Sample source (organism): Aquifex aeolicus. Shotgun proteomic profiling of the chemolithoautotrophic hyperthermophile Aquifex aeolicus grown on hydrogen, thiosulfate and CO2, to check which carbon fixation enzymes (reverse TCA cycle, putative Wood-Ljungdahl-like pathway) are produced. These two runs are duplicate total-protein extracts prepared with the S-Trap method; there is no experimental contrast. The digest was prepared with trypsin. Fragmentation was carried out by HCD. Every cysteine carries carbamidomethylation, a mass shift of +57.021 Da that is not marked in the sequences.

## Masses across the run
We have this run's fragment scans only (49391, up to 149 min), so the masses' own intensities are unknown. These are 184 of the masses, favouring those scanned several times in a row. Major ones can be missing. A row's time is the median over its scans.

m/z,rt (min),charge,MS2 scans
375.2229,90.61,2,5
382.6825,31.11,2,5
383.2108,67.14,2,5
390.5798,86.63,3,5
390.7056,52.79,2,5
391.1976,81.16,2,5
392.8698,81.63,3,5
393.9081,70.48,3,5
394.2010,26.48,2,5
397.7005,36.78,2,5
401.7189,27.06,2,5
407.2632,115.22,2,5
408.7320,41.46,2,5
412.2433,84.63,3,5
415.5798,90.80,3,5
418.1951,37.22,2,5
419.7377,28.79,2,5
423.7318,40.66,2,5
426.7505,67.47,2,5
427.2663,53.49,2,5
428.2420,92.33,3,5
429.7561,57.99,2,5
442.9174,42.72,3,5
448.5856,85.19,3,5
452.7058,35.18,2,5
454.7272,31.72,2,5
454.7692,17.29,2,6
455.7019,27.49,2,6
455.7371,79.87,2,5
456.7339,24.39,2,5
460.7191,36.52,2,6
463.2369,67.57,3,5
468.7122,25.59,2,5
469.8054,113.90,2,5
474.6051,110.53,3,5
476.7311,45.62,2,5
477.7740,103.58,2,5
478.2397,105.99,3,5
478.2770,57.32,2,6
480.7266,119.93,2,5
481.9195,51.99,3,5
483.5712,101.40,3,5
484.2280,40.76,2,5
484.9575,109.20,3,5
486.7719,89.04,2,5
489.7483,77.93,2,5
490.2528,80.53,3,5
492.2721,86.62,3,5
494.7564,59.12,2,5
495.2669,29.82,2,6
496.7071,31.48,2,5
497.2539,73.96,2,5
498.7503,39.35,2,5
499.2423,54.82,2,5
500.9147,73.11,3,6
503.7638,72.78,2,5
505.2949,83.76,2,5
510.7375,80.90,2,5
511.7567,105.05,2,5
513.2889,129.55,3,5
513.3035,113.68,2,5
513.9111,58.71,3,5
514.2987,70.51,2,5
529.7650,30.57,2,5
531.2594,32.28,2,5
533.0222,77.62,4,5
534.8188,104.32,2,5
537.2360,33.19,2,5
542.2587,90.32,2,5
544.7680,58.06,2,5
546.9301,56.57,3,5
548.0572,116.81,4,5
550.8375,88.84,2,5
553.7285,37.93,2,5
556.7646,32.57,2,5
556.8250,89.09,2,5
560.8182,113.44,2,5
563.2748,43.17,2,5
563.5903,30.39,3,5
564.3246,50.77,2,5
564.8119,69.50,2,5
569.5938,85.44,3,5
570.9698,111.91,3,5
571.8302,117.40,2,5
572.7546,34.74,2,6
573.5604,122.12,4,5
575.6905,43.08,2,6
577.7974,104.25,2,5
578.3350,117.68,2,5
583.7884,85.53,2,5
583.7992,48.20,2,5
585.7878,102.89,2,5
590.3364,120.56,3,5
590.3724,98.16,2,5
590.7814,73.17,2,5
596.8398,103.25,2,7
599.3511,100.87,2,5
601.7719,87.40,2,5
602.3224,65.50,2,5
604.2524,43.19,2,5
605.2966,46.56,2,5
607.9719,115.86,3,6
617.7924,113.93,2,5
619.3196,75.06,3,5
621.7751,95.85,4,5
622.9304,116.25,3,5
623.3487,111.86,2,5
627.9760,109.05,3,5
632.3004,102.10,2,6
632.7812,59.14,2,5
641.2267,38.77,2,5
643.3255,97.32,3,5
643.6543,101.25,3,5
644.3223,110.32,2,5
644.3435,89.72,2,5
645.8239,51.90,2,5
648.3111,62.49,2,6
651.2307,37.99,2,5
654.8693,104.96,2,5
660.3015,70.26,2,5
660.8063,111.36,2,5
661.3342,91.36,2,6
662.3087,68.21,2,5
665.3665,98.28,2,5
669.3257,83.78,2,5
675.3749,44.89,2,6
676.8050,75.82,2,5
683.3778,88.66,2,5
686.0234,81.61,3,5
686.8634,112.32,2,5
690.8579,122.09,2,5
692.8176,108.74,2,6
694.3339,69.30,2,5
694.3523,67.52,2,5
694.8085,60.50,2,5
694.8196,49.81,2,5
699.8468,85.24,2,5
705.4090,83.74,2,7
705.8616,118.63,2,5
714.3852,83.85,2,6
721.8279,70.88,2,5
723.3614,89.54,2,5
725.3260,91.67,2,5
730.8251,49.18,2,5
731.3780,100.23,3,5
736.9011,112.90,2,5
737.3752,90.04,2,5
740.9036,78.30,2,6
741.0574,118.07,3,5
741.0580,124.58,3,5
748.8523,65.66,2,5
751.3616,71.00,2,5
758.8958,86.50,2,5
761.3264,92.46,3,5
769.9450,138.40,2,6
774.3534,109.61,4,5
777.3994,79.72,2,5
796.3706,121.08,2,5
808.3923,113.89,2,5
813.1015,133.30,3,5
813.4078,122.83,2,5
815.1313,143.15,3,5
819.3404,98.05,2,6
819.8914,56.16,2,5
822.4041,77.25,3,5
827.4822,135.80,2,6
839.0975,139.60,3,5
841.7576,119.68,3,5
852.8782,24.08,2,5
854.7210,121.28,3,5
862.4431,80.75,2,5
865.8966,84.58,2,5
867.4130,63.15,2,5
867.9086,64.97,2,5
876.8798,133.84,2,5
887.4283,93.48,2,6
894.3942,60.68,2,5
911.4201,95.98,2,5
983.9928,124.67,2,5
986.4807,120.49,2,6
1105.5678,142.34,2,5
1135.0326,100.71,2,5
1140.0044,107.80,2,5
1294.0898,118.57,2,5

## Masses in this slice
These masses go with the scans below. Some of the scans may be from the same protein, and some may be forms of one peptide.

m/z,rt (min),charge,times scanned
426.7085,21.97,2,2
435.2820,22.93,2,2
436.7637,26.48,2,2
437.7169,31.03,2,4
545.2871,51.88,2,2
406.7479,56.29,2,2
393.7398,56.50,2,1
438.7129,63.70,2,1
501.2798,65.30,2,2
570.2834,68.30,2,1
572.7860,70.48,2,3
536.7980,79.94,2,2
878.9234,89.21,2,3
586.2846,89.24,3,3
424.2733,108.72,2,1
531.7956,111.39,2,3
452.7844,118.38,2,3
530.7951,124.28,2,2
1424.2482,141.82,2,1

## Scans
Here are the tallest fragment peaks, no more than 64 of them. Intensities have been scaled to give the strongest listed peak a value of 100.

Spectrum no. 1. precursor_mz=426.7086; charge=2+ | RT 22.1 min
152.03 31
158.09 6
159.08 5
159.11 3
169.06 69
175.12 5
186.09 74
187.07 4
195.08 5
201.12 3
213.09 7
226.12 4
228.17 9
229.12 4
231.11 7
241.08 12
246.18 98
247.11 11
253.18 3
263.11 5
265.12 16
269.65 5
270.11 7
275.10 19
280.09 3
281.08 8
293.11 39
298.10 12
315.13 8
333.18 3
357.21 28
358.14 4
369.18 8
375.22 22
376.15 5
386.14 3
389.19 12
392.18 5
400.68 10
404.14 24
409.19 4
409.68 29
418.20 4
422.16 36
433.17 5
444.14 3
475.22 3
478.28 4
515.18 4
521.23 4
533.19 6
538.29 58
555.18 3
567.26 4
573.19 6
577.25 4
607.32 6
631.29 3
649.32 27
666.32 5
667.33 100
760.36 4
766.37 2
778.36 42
Fragment annotation: 158.09 = a(2), 169.06 = b(2)-NH3, 186.09 = b(2), 201.12 = internal EV-CO, 228.17 = y(2)-H2O, 229.12 = internal EV, 246.18 = y(2), 265.12 = internal EY-CO, 269.65 = y(4)++, 275.10 = internal EY-H2O, 293.11 = internal EY, 298.10 = b(3)-NH3, 315.13 = b(3), 357.21 = y(3)-H2O, 375.22 = y(3), 389.19 = y(6)-H2O++, 392.18 = internal YEV, 404.14 = internal EYE-H2O, 418.20 = precursor-NH3++, 422.16 = internal EYE, 521.23 = internal EYEV, 538.29 = y(4), 649.32 = y(5)-H2O, 667.33 = y(5), 778.36 = y(6)-NH3
Best hit: GQEYEVK (90%)

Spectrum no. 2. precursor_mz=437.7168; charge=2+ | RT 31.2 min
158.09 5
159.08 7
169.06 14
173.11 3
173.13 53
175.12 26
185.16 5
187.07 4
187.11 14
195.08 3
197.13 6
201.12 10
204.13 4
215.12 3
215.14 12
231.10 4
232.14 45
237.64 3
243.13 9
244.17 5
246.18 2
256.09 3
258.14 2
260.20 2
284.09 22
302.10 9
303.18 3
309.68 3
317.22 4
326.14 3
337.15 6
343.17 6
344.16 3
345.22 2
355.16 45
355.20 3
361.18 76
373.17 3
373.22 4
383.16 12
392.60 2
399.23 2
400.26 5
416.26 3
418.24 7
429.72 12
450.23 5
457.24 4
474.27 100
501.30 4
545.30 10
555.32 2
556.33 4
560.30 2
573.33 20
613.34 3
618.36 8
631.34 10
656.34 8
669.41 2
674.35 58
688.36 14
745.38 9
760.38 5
Fragment annotation: 158.09 = y(1)-NH3, 159.08 = a(2), 169.06 = b(2)-H2O, 175.12 = y(1), 187.07 = b(2), 215.12 = y(2)-NH3, 215.14 = internal IE-CO, 232.14 = y(2), 237.64 = y(4)++, 243.13 = internal IE, 284.09 = b(3)-H2O, 302.10 = b(3), 343.17 = y(3)-H2O, 344.16 = y(3)-NH3, 361.18 = y(3), 383.16 = b(4)-H2O, 457.24 = y(4)-NH3, 474.27 = y(4), 555.32 = y(5)-H2O, 573.33 = y(5), 688.36 = y(6), 745.38 = y(7)
Best hit: EGDVIEGR (99%)

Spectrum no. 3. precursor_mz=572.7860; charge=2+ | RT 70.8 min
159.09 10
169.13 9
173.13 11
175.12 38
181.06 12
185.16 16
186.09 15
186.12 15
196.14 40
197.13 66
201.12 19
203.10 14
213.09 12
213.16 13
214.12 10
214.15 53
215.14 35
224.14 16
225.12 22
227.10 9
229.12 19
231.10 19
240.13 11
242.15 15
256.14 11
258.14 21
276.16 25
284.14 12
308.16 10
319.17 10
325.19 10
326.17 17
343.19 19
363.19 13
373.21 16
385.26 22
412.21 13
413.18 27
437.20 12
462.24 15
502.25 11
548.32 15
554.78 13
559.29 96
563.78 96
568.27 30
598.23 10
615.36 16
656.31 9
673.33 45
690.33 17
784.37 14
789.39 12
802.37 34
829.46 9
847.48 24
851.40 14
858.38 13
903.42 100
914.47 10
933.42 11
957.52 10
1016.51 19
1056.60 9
Fragment annotation: 159.09 = immonium W, 197.13 = internal LT-H2O, 203.10 = internal TE-CO, 213.09 = internal TE-H2O, 214.15 = a(2), 215.14 = internal LT, 224.14 = b(2)-H2O, 225.12 = b(2)-NH3, 231.10 = internal TE, 242.15 = b(2), 256.14 = internal PW-CO, 258.14 = y(2)-H2O, 276.16 = y(2), 284.14 = internal PW, 325.19 = b(3)-H2O, 326.17 = b(3)-NH3, 343.19 = b(3), 413.18 = internal PWE, 462.24 = y(3), 559.29 = y(4), 563.78 = precursor-H2O++, 568.27 = b(5)-H2O, 656.31 = y(5)-NH3, 673.33 = y(5), 784.37 = y(6)-H2O, 802.37 = y(6), 851.40 = b(7)-H2O, 903.42 = y(7), 1016.51 = y(8)
Best hit: QLTENPWEK (99%)

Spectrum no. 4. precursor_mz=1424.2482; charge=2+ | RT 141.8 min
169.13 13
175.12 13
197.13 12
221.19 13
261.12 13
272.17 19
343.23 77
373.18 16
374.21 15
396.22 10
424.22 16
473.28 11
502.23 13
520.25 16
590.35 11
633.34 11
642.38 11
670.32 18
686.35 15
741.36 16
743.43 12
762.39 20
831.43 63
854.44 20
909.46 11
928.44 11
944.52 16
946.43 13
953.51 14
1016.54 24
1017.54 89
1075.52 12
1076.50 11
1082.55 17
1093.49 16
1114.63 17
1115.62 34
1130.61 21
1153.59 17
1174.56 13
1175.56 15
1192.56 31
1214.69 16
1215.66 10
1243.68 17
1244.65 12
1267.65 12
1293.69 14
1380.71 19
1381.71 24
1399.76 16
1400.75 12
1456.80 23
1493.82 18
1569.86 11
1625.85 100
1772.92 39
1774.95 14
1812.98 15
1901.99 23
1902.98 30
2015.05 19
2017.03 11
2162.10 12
Fragment annotation: 175.12 = y(1), 272.17 = y(2), 520.25 = internal PFGAF, 633.34 = internal PFGAFL, 686.35 = b(7), 831.43 = y(7), 944.52 = y(8), 1114.63 = y(10), 1243.68 = y(11), 1267.65 = y(23)++, 1399.76 = y(13), 1625.85 = y(15), 1772.92 = y(16), 1901.99 = y(17), 1902.98 = y(17) iso1, 2015.05 = y(18), 2017.03 = b(19), 2162.10 = y(19)
Best hit: ELAPFGAFLEFPEGVEGLLPFSEVPR (90%)

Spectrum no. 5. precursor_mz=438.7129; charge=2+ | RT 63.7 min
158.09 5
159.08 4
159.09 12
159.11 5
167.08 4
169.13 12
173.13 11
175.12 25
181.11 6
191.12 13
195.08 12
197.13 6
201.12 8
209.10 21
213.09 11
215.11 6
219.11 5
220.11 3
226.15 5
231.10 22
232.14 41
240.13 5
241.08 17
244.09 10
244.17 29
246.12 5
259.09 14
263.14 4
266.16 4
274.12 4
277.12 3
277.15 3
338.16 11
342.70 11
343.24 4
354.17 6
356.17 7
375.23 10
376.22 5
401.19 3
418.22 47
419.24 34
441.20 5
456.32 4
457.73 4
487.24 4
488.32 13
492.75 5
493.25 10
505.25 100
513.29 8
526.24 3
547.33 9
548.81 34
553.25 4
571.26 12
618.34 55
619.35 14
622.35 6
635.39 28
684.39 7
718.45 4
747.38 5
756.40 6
Fragment annotation: 158.09 = y(1)-NH3, 159.09 = immonium W, 173.13 = internal LS-CO, 175.12 = y(1), 201.12 = internal LS, 215.11 = y(2)-NH3, 231.10 = a(2), 232.14 = y(2), 241.08 = b(2)-H2O, 246.12 = internal SW-CO, 259.09 = b(2), 274.12 = internal SW, 354.17 = b(3)-H2O, 401.19 = y(3)-NH3, 418.22 = y(3), 441.20 = b(4)-H2O, 487.24 = y(4)-H2O, 505.25 = y(4), 618.34 = y(5), 747.38 = y(6)
Best hit: EELSWGR (99%)

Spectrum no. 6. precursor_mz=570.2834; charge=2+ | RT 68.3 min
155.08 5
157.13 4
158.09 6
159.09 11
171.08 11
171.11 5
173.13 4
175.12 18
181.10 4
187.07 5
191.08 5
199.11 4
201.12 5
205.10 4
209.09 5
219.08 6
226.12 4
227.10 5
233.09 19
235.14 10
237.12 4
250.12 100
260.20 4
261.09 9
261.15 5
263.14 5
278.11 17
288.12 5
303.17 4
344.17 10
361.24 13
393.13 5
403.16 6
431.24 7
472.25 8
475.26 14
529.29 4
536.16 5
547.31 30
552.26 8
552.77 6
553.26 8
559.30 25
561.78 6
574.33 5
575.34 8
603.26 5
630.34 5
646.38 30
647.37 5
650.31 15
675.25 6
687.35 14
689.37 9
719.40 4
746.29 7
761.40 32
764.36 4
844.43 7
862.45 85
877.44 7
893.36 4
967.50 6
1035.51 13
Fragment annotation: 187.07 = internal GE, 250.12 = a(2), 260.20 = y(2), 261.09 = b(2)-NH3, 278.11 = b(2), 288.12 = internal GET, 361.24 = y(3), 529.29 = y(5)-H2O, 547.31 = y(5), 646.38 = y(6), 761.40 = y(7), 844.43 = y(8)-H2O, 862.45 = y(8)
Best hit: NYTDVGETLK (99%)

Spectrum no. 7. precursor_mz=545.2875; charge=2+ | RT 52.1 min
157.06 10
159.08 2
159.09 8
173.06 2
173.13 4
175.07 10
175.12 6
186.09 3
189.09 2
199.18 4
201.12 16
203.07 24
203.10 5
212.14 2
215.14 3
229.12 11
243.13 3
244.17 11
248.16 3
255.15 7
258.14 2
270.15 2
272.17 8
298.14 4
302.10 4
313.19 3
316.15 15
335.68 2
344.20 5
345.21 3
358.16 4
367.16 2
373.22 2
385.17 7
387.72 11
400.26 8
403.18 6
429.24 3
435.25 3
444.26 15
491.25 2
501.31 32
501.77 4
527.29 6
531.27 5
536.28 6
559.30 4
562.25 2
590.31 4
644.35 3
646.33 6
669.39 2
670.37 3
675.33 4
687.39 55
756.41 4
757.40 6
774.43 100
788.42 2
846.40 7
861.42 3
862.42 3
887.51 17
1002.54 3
Fragment annotation: 159.09 = immonium W, 173.13 = internal LS-CO, 175.07 = a(2), 201.12 = internal LS, 203.07 = b(2), 229.12 = internal DL, 244.17 = y(2), 298.14 = b(3)-H2O, 316.15 = b(3), 335.68 = y(5)-NH3++, 344.20 = y(5)++, 385.17 = b(4)-H2O, 387.72 = y(6)++, 400.26 = y(3), 403.18 = b(4), 435.25 = y(7)-H2O++, 444.26 = y(7)++, 501.31 = y(4), 501.77 = y(8)++, 531.27 = internal SWTR, 536.28 = precursor-H2O++, 669.39 = y(5)-H2O, 670.37 = y(5)-NH3, 687.39 = y(5), 756.41 = y(6)-H2O, 757.40 = y(6)-NH3, 774.43 = y(6), 846.40 = b(7), 887.51 = y(7), 1002.54 = y(8)
Best hit: SDLSWTRPK (99%)

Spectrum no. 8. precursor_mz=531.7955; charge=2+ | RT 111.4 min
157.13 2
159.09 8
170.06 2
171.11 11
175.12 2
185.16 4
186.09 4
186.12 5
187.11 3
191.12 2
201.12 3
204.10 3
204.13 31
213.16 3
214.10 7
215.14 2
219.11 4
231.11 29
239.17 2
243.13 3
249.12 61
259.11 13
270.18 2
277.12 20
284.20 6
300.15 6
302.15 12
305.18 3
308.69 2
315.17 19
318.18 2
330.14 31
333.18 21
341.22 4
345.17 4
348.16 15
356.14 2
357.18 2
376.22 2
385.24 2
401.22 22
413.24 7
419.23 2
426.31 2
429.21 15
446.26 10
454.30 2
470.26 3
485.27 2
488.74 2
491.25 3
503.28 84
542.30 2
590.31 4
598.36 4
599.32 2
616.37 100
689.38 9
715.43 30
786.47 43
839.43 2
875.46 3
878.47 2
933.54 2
Fragment annotation: 171.11 = internal AV, 185.16 = internal VL-CO, 186.12 = y(2)-H2O, 187.11 = y(2)-NH3, 191.12 = internal FA-CO, 204.13 = y(2), 213.16 = internal VL, 215.14 = internal LE-CO, 219.11 = internal FA, 243.13 = internal LE, 249.12 = a(2), 259.11 = b(2)-H2O, 270.18 = internal VLG, 277.12 = b(2), 284.20 = internal AVL, 300.15 = internal GLE, 308.69 = y(6)++, 315.17 = y(3)-H2O, 318.18 = internal FAV, 330.14 = b(3)-H2O, 333.18 = y(3), 341.22 = internal AVLG, 348.16 = b(3), 357.18 = internal GLEG, 413.24 = internal LGLE, 429.21 = b(4)-H2O, 446.26 = y(4), 485.27 = y(5)-H2O, 503.28 = y(5), 542.30 = b(5)-H2O, 598.36 = y(6)-H2O, 599.32 = b(6)-H2O, 616.37 = y(6), 715.43 = y(7), 786.47 = y(8), 933.54 = y(9)
Best hit: EFAVLGLEGK (99%)

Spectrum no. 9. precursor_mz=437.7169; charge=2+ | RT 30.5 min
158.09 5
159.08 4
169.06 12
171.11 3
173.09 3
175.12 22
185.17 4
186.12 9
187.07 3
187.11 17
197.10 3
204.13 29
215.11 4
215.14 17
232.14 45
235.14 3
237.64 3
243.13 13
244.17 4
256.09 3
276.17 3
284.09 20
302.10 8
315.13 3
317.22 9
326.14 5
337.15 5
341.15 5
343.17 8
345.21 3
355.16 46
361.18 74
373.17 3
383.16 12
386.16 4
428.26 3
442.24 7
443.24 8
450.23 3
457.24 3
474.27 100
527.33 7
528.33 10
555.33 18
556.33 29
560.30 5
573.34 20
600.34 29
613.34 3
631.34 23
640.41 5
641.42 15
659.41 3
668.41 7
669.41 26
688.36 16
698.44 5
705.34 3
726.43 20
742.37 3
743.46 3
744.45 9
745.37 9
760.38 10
Same precursor as scan 2. The peaks in common include that scan's b(3), y(1), y(2), y(3), y(4), y(4)++, y(5) and y(6).
Fragment annotation: 158.09 = y(1)-NH3, 159.08 = a(2), 169.06 = b(2)-H2O, 175.12 = y(1), 187.07 = b(2), 215.11 = y(2)-NH3, 215.14 = internal IE-CO, 232.14 = y(2), 237.64 = y(4)++, 243.13 = internal IE, 284.09 = b(3)-H2O, 302.10 = b(3), 343.17 = y(3)-H2O, 361.18 = y(3), 383.16 = b(4)-H2O, 457.24 = y(4)-NH3, 474.27 = y(4), 555.33 = y(5)-H2O, 573.34 = y(5), 688.36 = y(6)
Best hit: EGDVIEGR (99%)

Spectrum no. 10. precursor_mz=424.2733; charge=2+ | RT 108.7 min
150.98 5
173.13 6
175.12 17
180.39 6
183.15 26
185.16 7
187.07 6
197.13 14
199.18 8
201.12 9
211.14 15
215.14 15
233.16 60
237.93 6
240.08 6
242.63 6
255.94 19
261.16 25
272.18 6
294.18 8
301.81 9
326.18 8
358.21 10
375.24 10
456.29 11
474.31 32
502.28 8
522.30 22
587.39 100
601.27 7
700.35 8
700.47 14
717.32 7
Fragment annotation: 173.13 = internal SL-CO, 175.12 = y(1), 201.12 = internal SL, 233.16 = a(2), 261.16 = b(2), 358.21 = y(3)-NH3, 375.24 = y(3), 456.29 = y(4)-H2O, 474.31 = y(4), 587.39 = y(5), 700.47 = y(6)
Best hit: FIIVSLR (99%)

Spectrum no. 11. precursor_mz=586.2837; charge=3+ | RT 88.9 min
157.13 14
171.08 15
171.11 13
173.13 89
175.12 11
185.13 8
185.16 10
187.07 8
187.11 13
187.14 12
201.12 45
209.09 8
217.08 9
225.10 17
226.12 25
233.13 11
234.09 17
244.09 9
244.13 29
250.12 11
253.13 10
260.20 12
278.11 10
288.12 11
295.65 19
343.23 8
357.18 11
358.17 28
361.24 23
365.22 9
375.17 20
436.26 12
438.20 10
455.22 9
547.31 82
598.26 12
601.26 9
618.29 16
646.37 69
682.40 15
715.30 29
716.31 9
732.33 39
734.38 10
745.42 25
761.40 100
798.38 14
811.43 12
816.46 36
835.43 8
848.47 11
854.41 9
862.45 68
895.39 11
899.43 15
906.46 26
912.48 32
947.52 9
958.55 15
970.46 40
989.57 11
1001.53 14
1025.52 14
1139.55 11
Compared with scan 6, this peptide measures about 617.28 Da heavier. The peaks in common include that scan's y(2), y(3), y(5), y(6), y(7) and y(8). Moved by the same mass: scan 6's b(2) to 895.39 (b(7) here).
Fragment annotation: 171.08 = b(3)-NH3++, 187.07 = internal GE, 217.08 = internal TD, 226.12 = b(2)-H2O, 244.13 = b(2), 250.12 = internal YN-CO, 260.20 = y(2), 278.11 = internal YN, 288.12 = internal GET, 343.23 = y(3)-H2O, 358.17 = b(3), 361.24 = y(3), 375.17 = internal NPY, 438.20 = b(4)-NH3, 455.22 = b(4), 547.31 = y(5), 601.26 = b(5)-NH3, 618.29 = b(5), 646.37 = y(6), 715.30 = b(6)-NH3, 732.33 = b(6), 761.40 = y(7), 862.45 = y(8), 895.39 = b(7), 1025.52 = y(9), 1139.55 = y(10)
Best hit: DKNPYNYTDVGETLK (99%)

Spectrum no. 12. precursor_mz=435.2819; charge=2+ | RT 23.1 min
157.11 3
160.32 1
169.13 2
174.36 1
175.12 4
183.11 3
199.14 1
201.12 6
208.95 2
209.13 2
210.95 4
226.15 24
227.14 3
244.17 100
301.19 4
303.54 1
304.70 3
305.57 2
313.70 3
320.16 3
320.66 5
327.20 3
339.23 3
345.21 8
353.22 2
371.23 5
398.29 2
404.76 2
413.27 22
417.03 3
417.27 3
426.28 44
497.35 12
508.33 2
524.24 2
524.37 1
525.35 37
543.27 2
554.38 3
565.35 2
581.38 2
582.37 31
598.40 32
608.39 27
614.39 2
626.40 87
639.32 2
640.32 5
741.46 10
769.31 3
Fragment annotation: 183.11 = internal VT-H2O, 199.14 = internal VV, 201.12 = internal VT, 226.15 = y(2)-H2O, 227.14 = y(2)-NH3, 244.17 = y(2), 304.70 = b(6)-H2O++, 313.70 = b(6)++, 327.20 = y(3)-H2O, 345.21 = y(3), 353.22 = b(7)-H2O++, 371.23 = internal VAVT, 398.29 = a(4), 426.28 = b(4), 497.35 = a(5), 508.33 = b(5)-NH3, 525.35 = b(5), 598.40 = a(6), 608.39 = b(6)-H2O, 614.39 = y(6), 626.40 = b(6)
Best hit: RVVAVTPK (95%)

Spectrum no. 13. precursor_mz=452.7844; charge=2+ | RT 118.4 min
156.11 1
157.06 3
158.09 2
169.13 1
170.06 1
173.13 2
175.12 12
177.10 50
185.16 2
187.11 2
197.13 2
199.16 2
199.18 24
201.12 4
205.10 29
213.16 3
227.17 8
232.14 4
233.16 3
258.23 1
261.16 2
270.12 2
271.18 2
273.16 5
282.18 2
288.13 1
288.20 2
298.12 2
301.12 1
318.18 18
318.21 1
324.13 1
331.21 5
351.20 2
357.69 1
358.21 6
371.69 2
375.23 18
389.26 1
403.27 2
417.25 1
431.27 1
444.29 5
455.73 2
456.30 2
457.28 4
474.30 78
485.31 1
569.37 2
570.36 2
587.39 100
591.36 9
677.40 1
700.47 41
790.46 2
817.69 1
Compared with scan 10, the neutral mass is about 57.02 Da heavier. The peaks in common include that scan's y(1), y(3), y(4), y(5) and y(6). Moved by the same mass: that scan's b(2) to 318.18 (b(3) here).
Fragment annotation: 158.09 = y(1)-NH3, 173.13 = internal SL-CO, 175.12 = y(1), 177.10 = a(2), 185.16 = internal IV-CO, 187.11 = internal VS, 199.18 = internal II-CO, 201.12 = internal SL, 205.10 = b(2), 213.16 = internal IV, 227.17 = internal II, 233.16 = internal FI-CO, 261.16 = internal FI, 271.18 = y(2)-NH3, 288.20 = y(2), 318.18 = b(3), 358.21 = y(3)-NH3, 375.23 = y(3), 431.27 = b(4), 456.30 = y(4)-H2O, 457.28 = y(4)-NH3, 474.30 = y(4), 569.37 = y(5)-H2O, 570.36 = y(5)-NH3, 587.39 = y(5), 700.47 = y(6)
Best hit: GFIIVSLR (99%)

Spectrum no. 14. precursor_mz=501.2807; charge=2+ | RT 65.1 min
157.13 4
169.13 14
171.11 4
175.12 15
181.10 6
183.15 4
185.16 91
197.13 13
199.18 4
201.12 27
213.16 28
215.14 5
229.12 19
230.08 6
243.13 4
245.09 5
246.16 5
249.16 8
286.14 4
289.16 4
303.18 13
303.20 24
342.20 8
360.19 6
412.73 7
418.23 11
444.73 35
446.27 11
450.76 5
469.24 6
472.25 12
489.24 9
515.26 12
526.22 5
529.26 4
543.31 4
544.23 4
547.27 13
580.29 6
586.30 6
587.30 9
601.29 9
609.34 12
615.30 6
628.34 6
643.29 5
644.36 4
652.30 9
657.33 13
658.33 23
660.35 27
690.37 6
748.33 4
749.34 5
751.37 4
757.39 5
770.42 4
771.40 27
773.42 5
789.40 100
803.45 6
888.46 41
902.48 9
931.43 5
Fragment annotation: 185.16 = a(2), 201.12 = internal VE-CO, 213.16 = b(2), 215.14 = internal EL-CO, 229.12 = internal VE, 243.13 = internal EL, 303.20 = y(3), 342.20 = b(3), 418.23 = y(4), 529.26 = y(5)-H2O, 547.27 = y(5), 660.35 = y(6), 771.40 = y(7)-H2O, 789.40 = y(7), 888.46 = y(8)
Best hit: IVELEDGVK (99%)

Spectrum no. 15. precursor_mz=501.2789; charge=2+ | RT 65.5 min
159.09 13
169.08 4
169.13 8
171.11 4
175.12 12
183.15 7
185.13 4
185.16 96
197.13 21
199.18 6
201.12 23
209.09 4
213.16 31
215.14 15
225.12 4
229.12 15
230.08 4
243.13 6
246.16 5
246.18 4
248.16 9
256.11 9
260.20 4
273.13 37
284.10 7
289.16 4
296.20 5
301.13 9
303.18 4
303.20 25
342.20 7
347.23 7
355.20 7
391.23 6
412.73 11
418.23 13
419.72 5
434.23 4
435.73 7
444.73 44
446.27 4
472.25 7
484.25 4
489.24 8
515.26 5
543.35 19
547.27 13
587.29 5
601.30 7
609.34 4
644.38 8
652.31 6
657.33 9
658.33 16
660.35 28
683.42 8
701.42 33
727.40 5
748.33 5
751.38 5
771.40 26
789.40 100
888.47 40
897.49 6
The same precursor as scan 14 and at about the same time. The peaks in common include scan 14's b(2), b(3), y(3), y(4), y(5), y(6), y(7) and y(8).
Fragment annotation: 185.16 = a(2), 201.12 = internal VE-CO, 213.16 = b(2), 215.14 = internal EL-CO, 225.12 = internal EL-H2O, 229.12 = internal VE, 243.13 = internal EL, 246.18 = y(2), 303.20 = y(3), 342.20 = b(3), 418.23 = y(4), 435.73 = y(8)-H2O++, 547.27 = y(5), 660.35 = y(6), 789.40 = y(7), 888.47 = y(8)
Best hit: IVELEDGVK (99%)

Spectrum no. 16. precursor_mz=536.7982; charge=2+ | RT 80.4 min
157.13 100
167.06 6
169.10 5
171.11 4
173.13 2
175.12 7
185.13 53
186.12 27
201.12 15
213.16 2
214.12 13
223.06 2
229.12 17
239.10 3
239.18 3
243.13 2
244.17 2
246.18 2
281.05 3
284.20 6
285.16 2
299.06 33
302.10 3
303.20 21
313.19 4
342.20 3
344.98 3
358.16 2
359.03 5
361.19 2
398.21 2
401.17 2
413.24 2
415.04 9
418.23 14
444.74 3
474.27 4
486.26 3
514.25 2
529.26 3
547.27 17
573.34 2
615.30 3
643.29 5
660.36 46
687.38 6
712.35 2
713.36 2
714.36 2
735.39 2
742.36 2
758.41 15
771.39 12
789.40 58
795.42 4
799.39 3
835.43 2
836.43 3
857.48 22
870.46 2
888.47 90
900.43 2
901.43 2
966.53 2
Against scan 14, the neutral mass is about 71.03 Da heavier. Recurring here: scan 14's y(3), y(4), y(5), y(6), y(7) and y(8). Moved by the same mass: that scan's b(2) to 284.20 (b(3) here), b(3) to 413.24 (b(4) here).
Fragment annotation: 157.13 = a(2), 185.13 = b(2), 201.12 = internal VE-CO, 213.16 = internal IV, 229.12 = internal VE, 243.13 = internal EL, 246.18 = y(2), 284.20 = b(3), 302.10 = internal EDG, 303.20 = y(3), 342.20 = internal IVE, 358.16 = internal LED, 401.17 = internal EDGV, 413.24 = b(4), 418.23 = y(4), 444.74 = y(8)++, 529.26 = y(5)-H2O, 547.27 = y(5), 660.36 = y(6), 771.39 = y(7)-H2O, 789.40 = y(7), 870.46 = y(8)-H2O, 888.47 = y(8)
Best hit: AIVELEDGVK (99%)

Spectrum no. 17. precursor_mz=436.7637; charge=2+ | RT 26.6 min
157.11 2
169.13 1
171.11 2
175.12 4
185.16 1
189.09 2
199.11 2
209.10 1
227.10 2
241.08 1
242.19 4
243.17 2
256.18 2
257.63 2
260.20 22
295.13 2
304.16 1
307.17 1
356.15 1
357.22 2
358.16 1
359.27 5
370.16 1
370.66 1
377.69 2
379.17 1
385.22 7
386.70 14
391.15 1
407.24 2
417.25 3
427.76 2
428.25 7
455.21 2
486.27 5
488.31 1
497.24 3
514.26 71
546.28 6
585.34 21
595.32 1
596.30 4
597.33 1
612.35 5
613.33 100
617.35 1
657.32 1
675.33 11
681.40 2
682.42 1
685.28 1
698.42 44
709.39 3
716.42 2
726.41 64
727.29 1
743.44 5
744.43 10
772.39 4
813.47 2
Fragment annotation: 242.19 = y(2)-H2O, 243.17 = y(2)-NH3, 256.18 = b(2), 257.63 = b(4)++, 260.20 = y(2), 307.17 = b(5)++, 357.22 = a(3), 358.16 = internal VEE, 359.27 = y(3), 385.22 = b(3), 427.76 = precursor-H2O++, 428.25 = precursor-NH3++, 486.27 = a(4), 488.31 = y(4), 497.24 = b(4)-NH3, 514.26 = b(4), 585.34 = a(5), 595.32 = b(5)-H2O, 596.30 = b(5)-NH3, 613.33 = b(5), 617.35 = y(5), 698.42 = a(6), 709.39 = b(6)-NH3, 716.42 = y(6), 726.41 = b(6)
Best hit: RVEEVLK (99%)

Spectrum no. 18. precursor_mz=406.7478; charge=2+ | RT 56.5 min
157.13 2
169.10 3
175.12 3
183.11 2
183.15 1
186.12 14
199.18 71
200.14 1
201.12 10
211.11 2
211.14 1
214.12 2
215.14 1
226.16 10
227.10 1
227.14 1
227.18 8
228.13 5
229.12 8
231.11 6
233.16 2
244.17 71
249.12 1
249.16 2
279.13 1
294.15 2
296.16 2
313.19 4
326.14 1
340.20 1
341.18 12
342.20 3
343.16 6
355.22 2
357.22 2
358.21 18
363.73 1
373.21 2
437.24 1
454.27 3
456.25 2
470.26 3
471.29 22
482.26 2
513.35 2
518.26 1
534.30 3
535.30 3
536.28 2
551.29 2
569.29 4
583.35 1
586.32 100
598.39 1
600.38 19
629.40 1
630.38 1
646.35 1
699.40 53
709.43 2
Fragment annotation: 199.18 = a(2), 200.14 = internal IN-CO, 201.12 = internal ID-CO, 226.16 = y(2)-H2O, 227.14 = y(2)-NH3, 227.18 = b(2), 228.13 = internal IN, 229.12 = internal ID, 244.17 = y(2), 340.20 = y(3)-H2O, 341.18 = y(3)-NH3, 342.20 = b(3), 343.16 = internal DIN, 358.21 = y(3), 454.27 = y(4)-NH3, 456.25 = internal IDIN, 471.29 = y(4), 569.29 = y(5)-NH3, 586.32 = y(5), 699.40 = y(6)
Best hit: IIDINPK (99%)

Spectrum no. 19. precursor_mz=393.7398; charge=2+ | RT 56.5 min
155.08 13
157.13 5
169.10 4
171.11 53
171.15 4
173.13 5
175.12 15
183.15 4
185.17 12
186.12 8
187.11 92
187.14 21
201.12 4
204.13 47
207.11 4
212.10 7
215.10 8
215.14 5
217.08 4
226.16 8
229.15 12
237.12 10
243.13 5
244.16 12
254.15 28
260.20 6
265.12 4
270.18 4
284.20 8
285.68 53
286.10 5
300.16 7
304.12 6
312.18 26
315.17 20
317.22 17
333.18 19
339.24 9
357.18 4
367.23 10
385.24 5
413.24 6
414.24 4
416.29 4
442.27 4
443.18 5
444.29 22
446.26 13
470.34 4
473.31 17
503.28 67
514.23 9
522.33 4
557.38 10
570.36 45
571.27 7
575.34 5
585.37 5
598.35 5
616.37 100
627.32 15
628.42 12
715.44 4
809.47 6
Compared with scan 8, the neutral mass is about 276.11 Da lighter. The peaks in common include that scan's y(2), y(3), y(4), y(5), y(6) and y(7).
Fragment annotation: 171.11 = b(2), 186.12 = y(2)-H2O, 187.11 = y(2)-NH3, 204.13 = y(2), 215.14 = internal LE-CO, 243.13 = internal LE, 270.18 = internal VLG, 284.20 = b(3), 300.16 = internal GLE, 315.17 = y(3)-H2O, 333.18 = y(3), 357.18 = internal GLEG, 413.24 = internal LGLE, 446.26 = y(4), 503.28 = y(5), 598.35 = y(6)-H2O, 616.37 = y(6), 715.44 = y(7)
Best hit: AVLGLEGK (99%)

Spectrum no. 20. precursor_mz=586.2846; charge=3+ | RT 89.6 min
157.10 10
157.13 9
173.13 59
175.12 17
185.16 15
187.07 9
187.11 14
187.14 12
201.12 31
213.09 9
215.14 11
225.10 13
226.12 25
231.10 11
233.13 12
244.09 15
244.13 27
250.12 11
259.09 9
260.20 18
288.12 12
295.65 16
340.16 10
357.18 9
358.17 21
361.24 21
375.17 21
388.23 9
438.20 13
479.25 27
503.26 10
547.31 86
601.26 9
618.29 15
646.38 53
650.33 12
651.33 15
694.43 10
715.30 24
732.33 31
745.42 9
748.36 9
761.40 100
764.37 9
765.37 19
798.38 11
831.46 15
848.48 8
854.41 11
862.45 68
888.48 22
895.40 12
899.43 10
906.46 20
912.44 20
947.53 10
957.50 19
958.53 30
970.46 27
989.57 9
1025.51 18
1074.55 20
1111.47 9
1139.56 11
Same precursor as scan 11. The peaks in common include scan 11's y(2), y(3), y(5), y(6), y(7), y(8), y(9) and y(10).
Fragment annotation: 157.10 = internal VG, 187.07 = internal GE, 187.14 = internal TL-CO, 213.09 = internal ET-H2O, 215.14 = internal TL, 226.12 = b(2)-H2O, 231.10 = internal ET, 244.13 = b(2), 260.20 = y(2), 288.12 = internal GET, 340.16 = b(3)-H2O, 358.17 = b(3), 361.24 = y(3), 375.17 = internal NPY, 438.20 = b(4)-NH3, 503.26 = internal KNPY, 547.31 = y(5), 601.26 = b(5)-NH3, 618.29 = b(5), 646.38 = y(6), 715.30 = b(6)-NH3, 732.33 = b(6), 748.36 = y(13)-H2O++, 761.40 = y(7), 862.45 = y(8), 895.40 = b(7), 1025.51 = y(9), 1111.47 = b(9), 1139.56 = y(10)
Best hit: DKNPYNYTDVGETLK (99%)

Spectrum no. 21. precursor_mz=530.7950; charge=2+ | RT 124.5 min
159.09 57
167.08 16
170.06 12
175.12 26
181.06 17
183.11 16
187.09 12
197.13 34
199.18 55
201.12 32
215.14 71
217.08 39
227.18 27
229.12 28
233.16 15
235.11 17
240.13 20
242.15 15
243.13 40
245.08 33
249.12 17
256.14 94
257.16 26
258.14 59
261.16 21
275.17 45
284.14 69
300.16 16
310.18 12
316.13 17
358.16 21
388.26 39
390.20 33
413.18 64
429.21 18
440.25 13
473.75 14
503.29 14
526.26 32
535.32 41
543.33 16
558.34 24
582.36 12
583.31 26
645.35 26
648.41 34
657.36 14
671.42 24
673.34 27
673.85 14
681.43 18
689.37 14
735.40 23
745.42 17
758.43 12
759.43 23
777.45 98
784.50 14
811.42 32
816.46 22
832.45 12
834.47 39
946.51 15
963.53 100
Fragment annotation: 159.09 = immonium W, 215.14 = internal EI-CO, 233.16 = internal IF-CO, 242.15 = internal LQ, 243.13 = internal EI, 256.14 = a(2), 257.16 = y(2)-H2O, 258.14 = y(2)-NH3, 261.16 = internal IF, 275.17 = y(2), 284.14 = b(2), 316.13 = internal WE, 388.26 = y(3), 390.20 = internal EIF, 413.18 = b(3), 429.21 = internal WEI, 473.75 = y(7)-NH3++, 503.29 = internal EIFL, 526.26 = b(4), 535.32 = y(4), 648.41 = y(5), 673.34 = b(5), 777.45 = y(6), 946.51 = y(7)-NH3, 963.53 = y(7)
Best hit: PWEIFLQK (99%)

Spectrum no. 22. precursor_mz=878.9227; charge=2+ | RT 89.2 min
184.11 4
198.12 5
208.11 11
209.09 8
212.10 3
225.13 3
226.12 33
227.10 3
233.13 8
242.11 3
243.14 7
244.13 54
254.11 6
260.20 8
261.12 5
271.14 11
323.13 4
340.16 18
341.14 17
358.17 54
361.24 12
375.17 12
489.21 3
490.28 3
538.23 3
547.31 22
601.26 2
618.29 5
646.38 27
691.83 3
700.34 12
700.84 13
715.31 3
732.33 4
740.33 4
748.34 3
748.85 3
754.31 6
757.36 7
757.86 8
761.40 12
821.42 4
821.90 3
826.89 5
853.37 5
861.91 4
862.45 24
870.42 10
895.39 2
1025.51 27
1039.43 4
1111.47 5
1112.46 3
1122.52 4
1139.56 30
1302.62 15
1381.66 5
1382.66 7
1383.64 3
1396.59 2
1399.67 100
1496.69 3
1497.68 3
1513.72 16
The same neutral mass as scan 20, at another charge and at about the same time. The peaks in common include that scan's y(2), y(3), y(5), y(6), y(7), y(8), y(9) and y(10).
Fragment annotation: 184.11 = internal NP-CO, 212.10 = internal NP, 226.12 = b(2)-H2O, 227.10 = b(2)-NH3, 233.13 = internal PY-CO, 243.14 = internal KN, 244.13 = b(2), 260.20 = y(2), 261.12 = internal PY, 340.16 = b(3)-H2O, 341.14 = b(3)-NH3, 358.17 = b(3), 361.24 = y(3), 375.17 = internal NPY, 489.21 = internal NPYN, 490.28 = y(4), 538.23 = internal PYNY, 547.31 = y(5), 601.26 = b(5)-NH3, 618.29 = b(5), 646.38 = y(6), 691.83 = y(12)-NH3++, 700.34 = y(12)++, 700.84 = y(12)++ iso1, 715.31 = b(6)-NH3, 732.33 = b(6), 748.85 = y(13)-NH3++, 754.31 = internal PYNYTD, 757.36 = y(13)++, 757.86 = y(13)++ iso1, 761.40 = y(7), 821.42 = y(14)++, 862.45 = y(8), 870.42 = precursor-NH3++, 895.39 = b(7), 1025.51 = y(9), 1111.47 = b(9), 1139.56 = y(10), 1302.62 = y(11), 1381.66 = y(12)-H2O, 1382.66 = y(12)-H2O iso1, 1396.59 = b(12), 1399.67 = y(12), 1496.69 = y(13)-NH3, 1513.72 = y(13)
Best hit: DKNPYNYTDVGETLK (99%)

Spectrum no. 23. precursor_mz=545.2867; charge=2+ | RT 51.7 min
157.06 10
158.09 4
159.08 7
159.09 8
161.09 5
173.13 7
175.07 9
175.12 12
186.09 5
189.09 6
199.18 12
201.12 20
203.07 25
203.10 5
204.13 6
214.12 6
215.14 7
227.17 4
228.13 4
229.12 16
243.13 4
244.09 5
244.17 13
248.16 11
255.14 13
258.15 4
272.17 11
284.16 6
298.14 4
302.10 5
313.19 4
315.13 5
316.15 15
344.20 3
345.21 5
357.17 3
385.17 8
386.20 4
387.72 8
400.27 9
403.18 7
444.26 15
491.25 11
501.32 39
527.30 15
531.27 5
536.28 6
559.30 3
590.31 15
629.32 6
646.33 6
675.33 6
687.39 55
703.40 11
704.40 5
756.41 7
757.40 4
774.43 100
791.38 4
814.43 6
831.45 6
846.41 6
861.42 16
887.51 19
Same precursor as scan 7 and at about the same time. Recurring here: scan 7's y(3), y(4), y(5), y(5)++, y(6), y(6)++, y(7) and y(7)++.
Fragment annotation: 159.09 = immonium W, 173.13 = internal LS-CO, 175.07 = a(2), 201.12 = internal LS, 203.07 = b(2), 229.12 = internal DL, 244.17 = y(2), 298.14 = b(3)-H2O, 316.15 = b(3), 344.20 = y(5)++, 385.17 = b(4)-H2O, 387.72 = y(6)++, 400.27 = y(3), 403.18 = b(4), 444.26 = y(7)++, 501.32 = y(4), 531.27 = internal SWTR, 536.28 = precursor-H2O++, 687.39 = y(5), 756.41 = y(6)-H2O, 757.40 = y(6)-NH3, 774.43 = y(6), 846.41 = b(7), 887.51 = y(7)
Best hit: SDLSWTRPK (99%)
Looks chimeric with: TGVQIVAGDTK (2+), giving 159.08 = b(2), 248.16 = y(2), 258.15 = b(3), 386.20 = b(4), 491.25 = y(5), 590.31 = y(6), 703.40 = y(7)

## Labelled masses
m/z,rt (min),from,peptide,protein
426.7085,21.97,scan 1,GQEYEVK,rpsA
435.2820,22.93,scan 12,RVVAVTPK,rpsA
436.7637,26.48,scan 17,RVEEVLK,rpsA
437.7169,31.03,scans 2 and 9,EGDVIEGR,rpsA
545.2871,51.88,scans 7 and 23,SDLSWTRPK,rpsA
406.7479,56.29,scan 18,IIDINPK,rpsA
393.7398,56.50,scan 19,AVLGLEGK,rpsA
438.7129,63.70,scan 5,EELSWGR,rpsA
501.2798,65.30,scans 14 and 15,IVELEDGVK,rpsA
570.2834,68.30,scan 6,NYTDVGETLK,rpsA
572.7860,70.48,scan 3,QLTENPWEK,rpsA
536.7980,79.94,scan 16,AIVELEDGVK,rpsA
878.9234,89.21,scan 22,DKNPYNYTDVGETLK,rpsA
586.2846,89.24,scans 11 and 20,DKNPYNYTDVGETLK,rpsA
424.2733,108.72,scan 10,FIIVSLR,rpsA
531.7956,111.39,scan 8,EFAVLGLEGK,rpsA
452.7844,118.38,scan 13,GFIIVSLR,rpsA
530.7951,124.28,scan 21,PWEIFLQK,rpsA
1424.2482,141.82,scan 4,ELAPFGAFLEFPEGVEGLLPFSEVPR,rpsA

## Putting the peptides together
- Scans 1, 2, 3, 4, 5, 6, 7, 8, 9, 10, 11, 12, 13, 14, 15, 16, 17, 18, 19, 20, 21, 22 and 23: 18 peptides of Small ribosomal subunit protein bS1 (rpsA, O67462). These scans cover residues 213-234, 245-252, 268-282, 340-347, 366-375, 381-396, 402-411, 419-427, 444-469 and 476-489 of its 535 residues.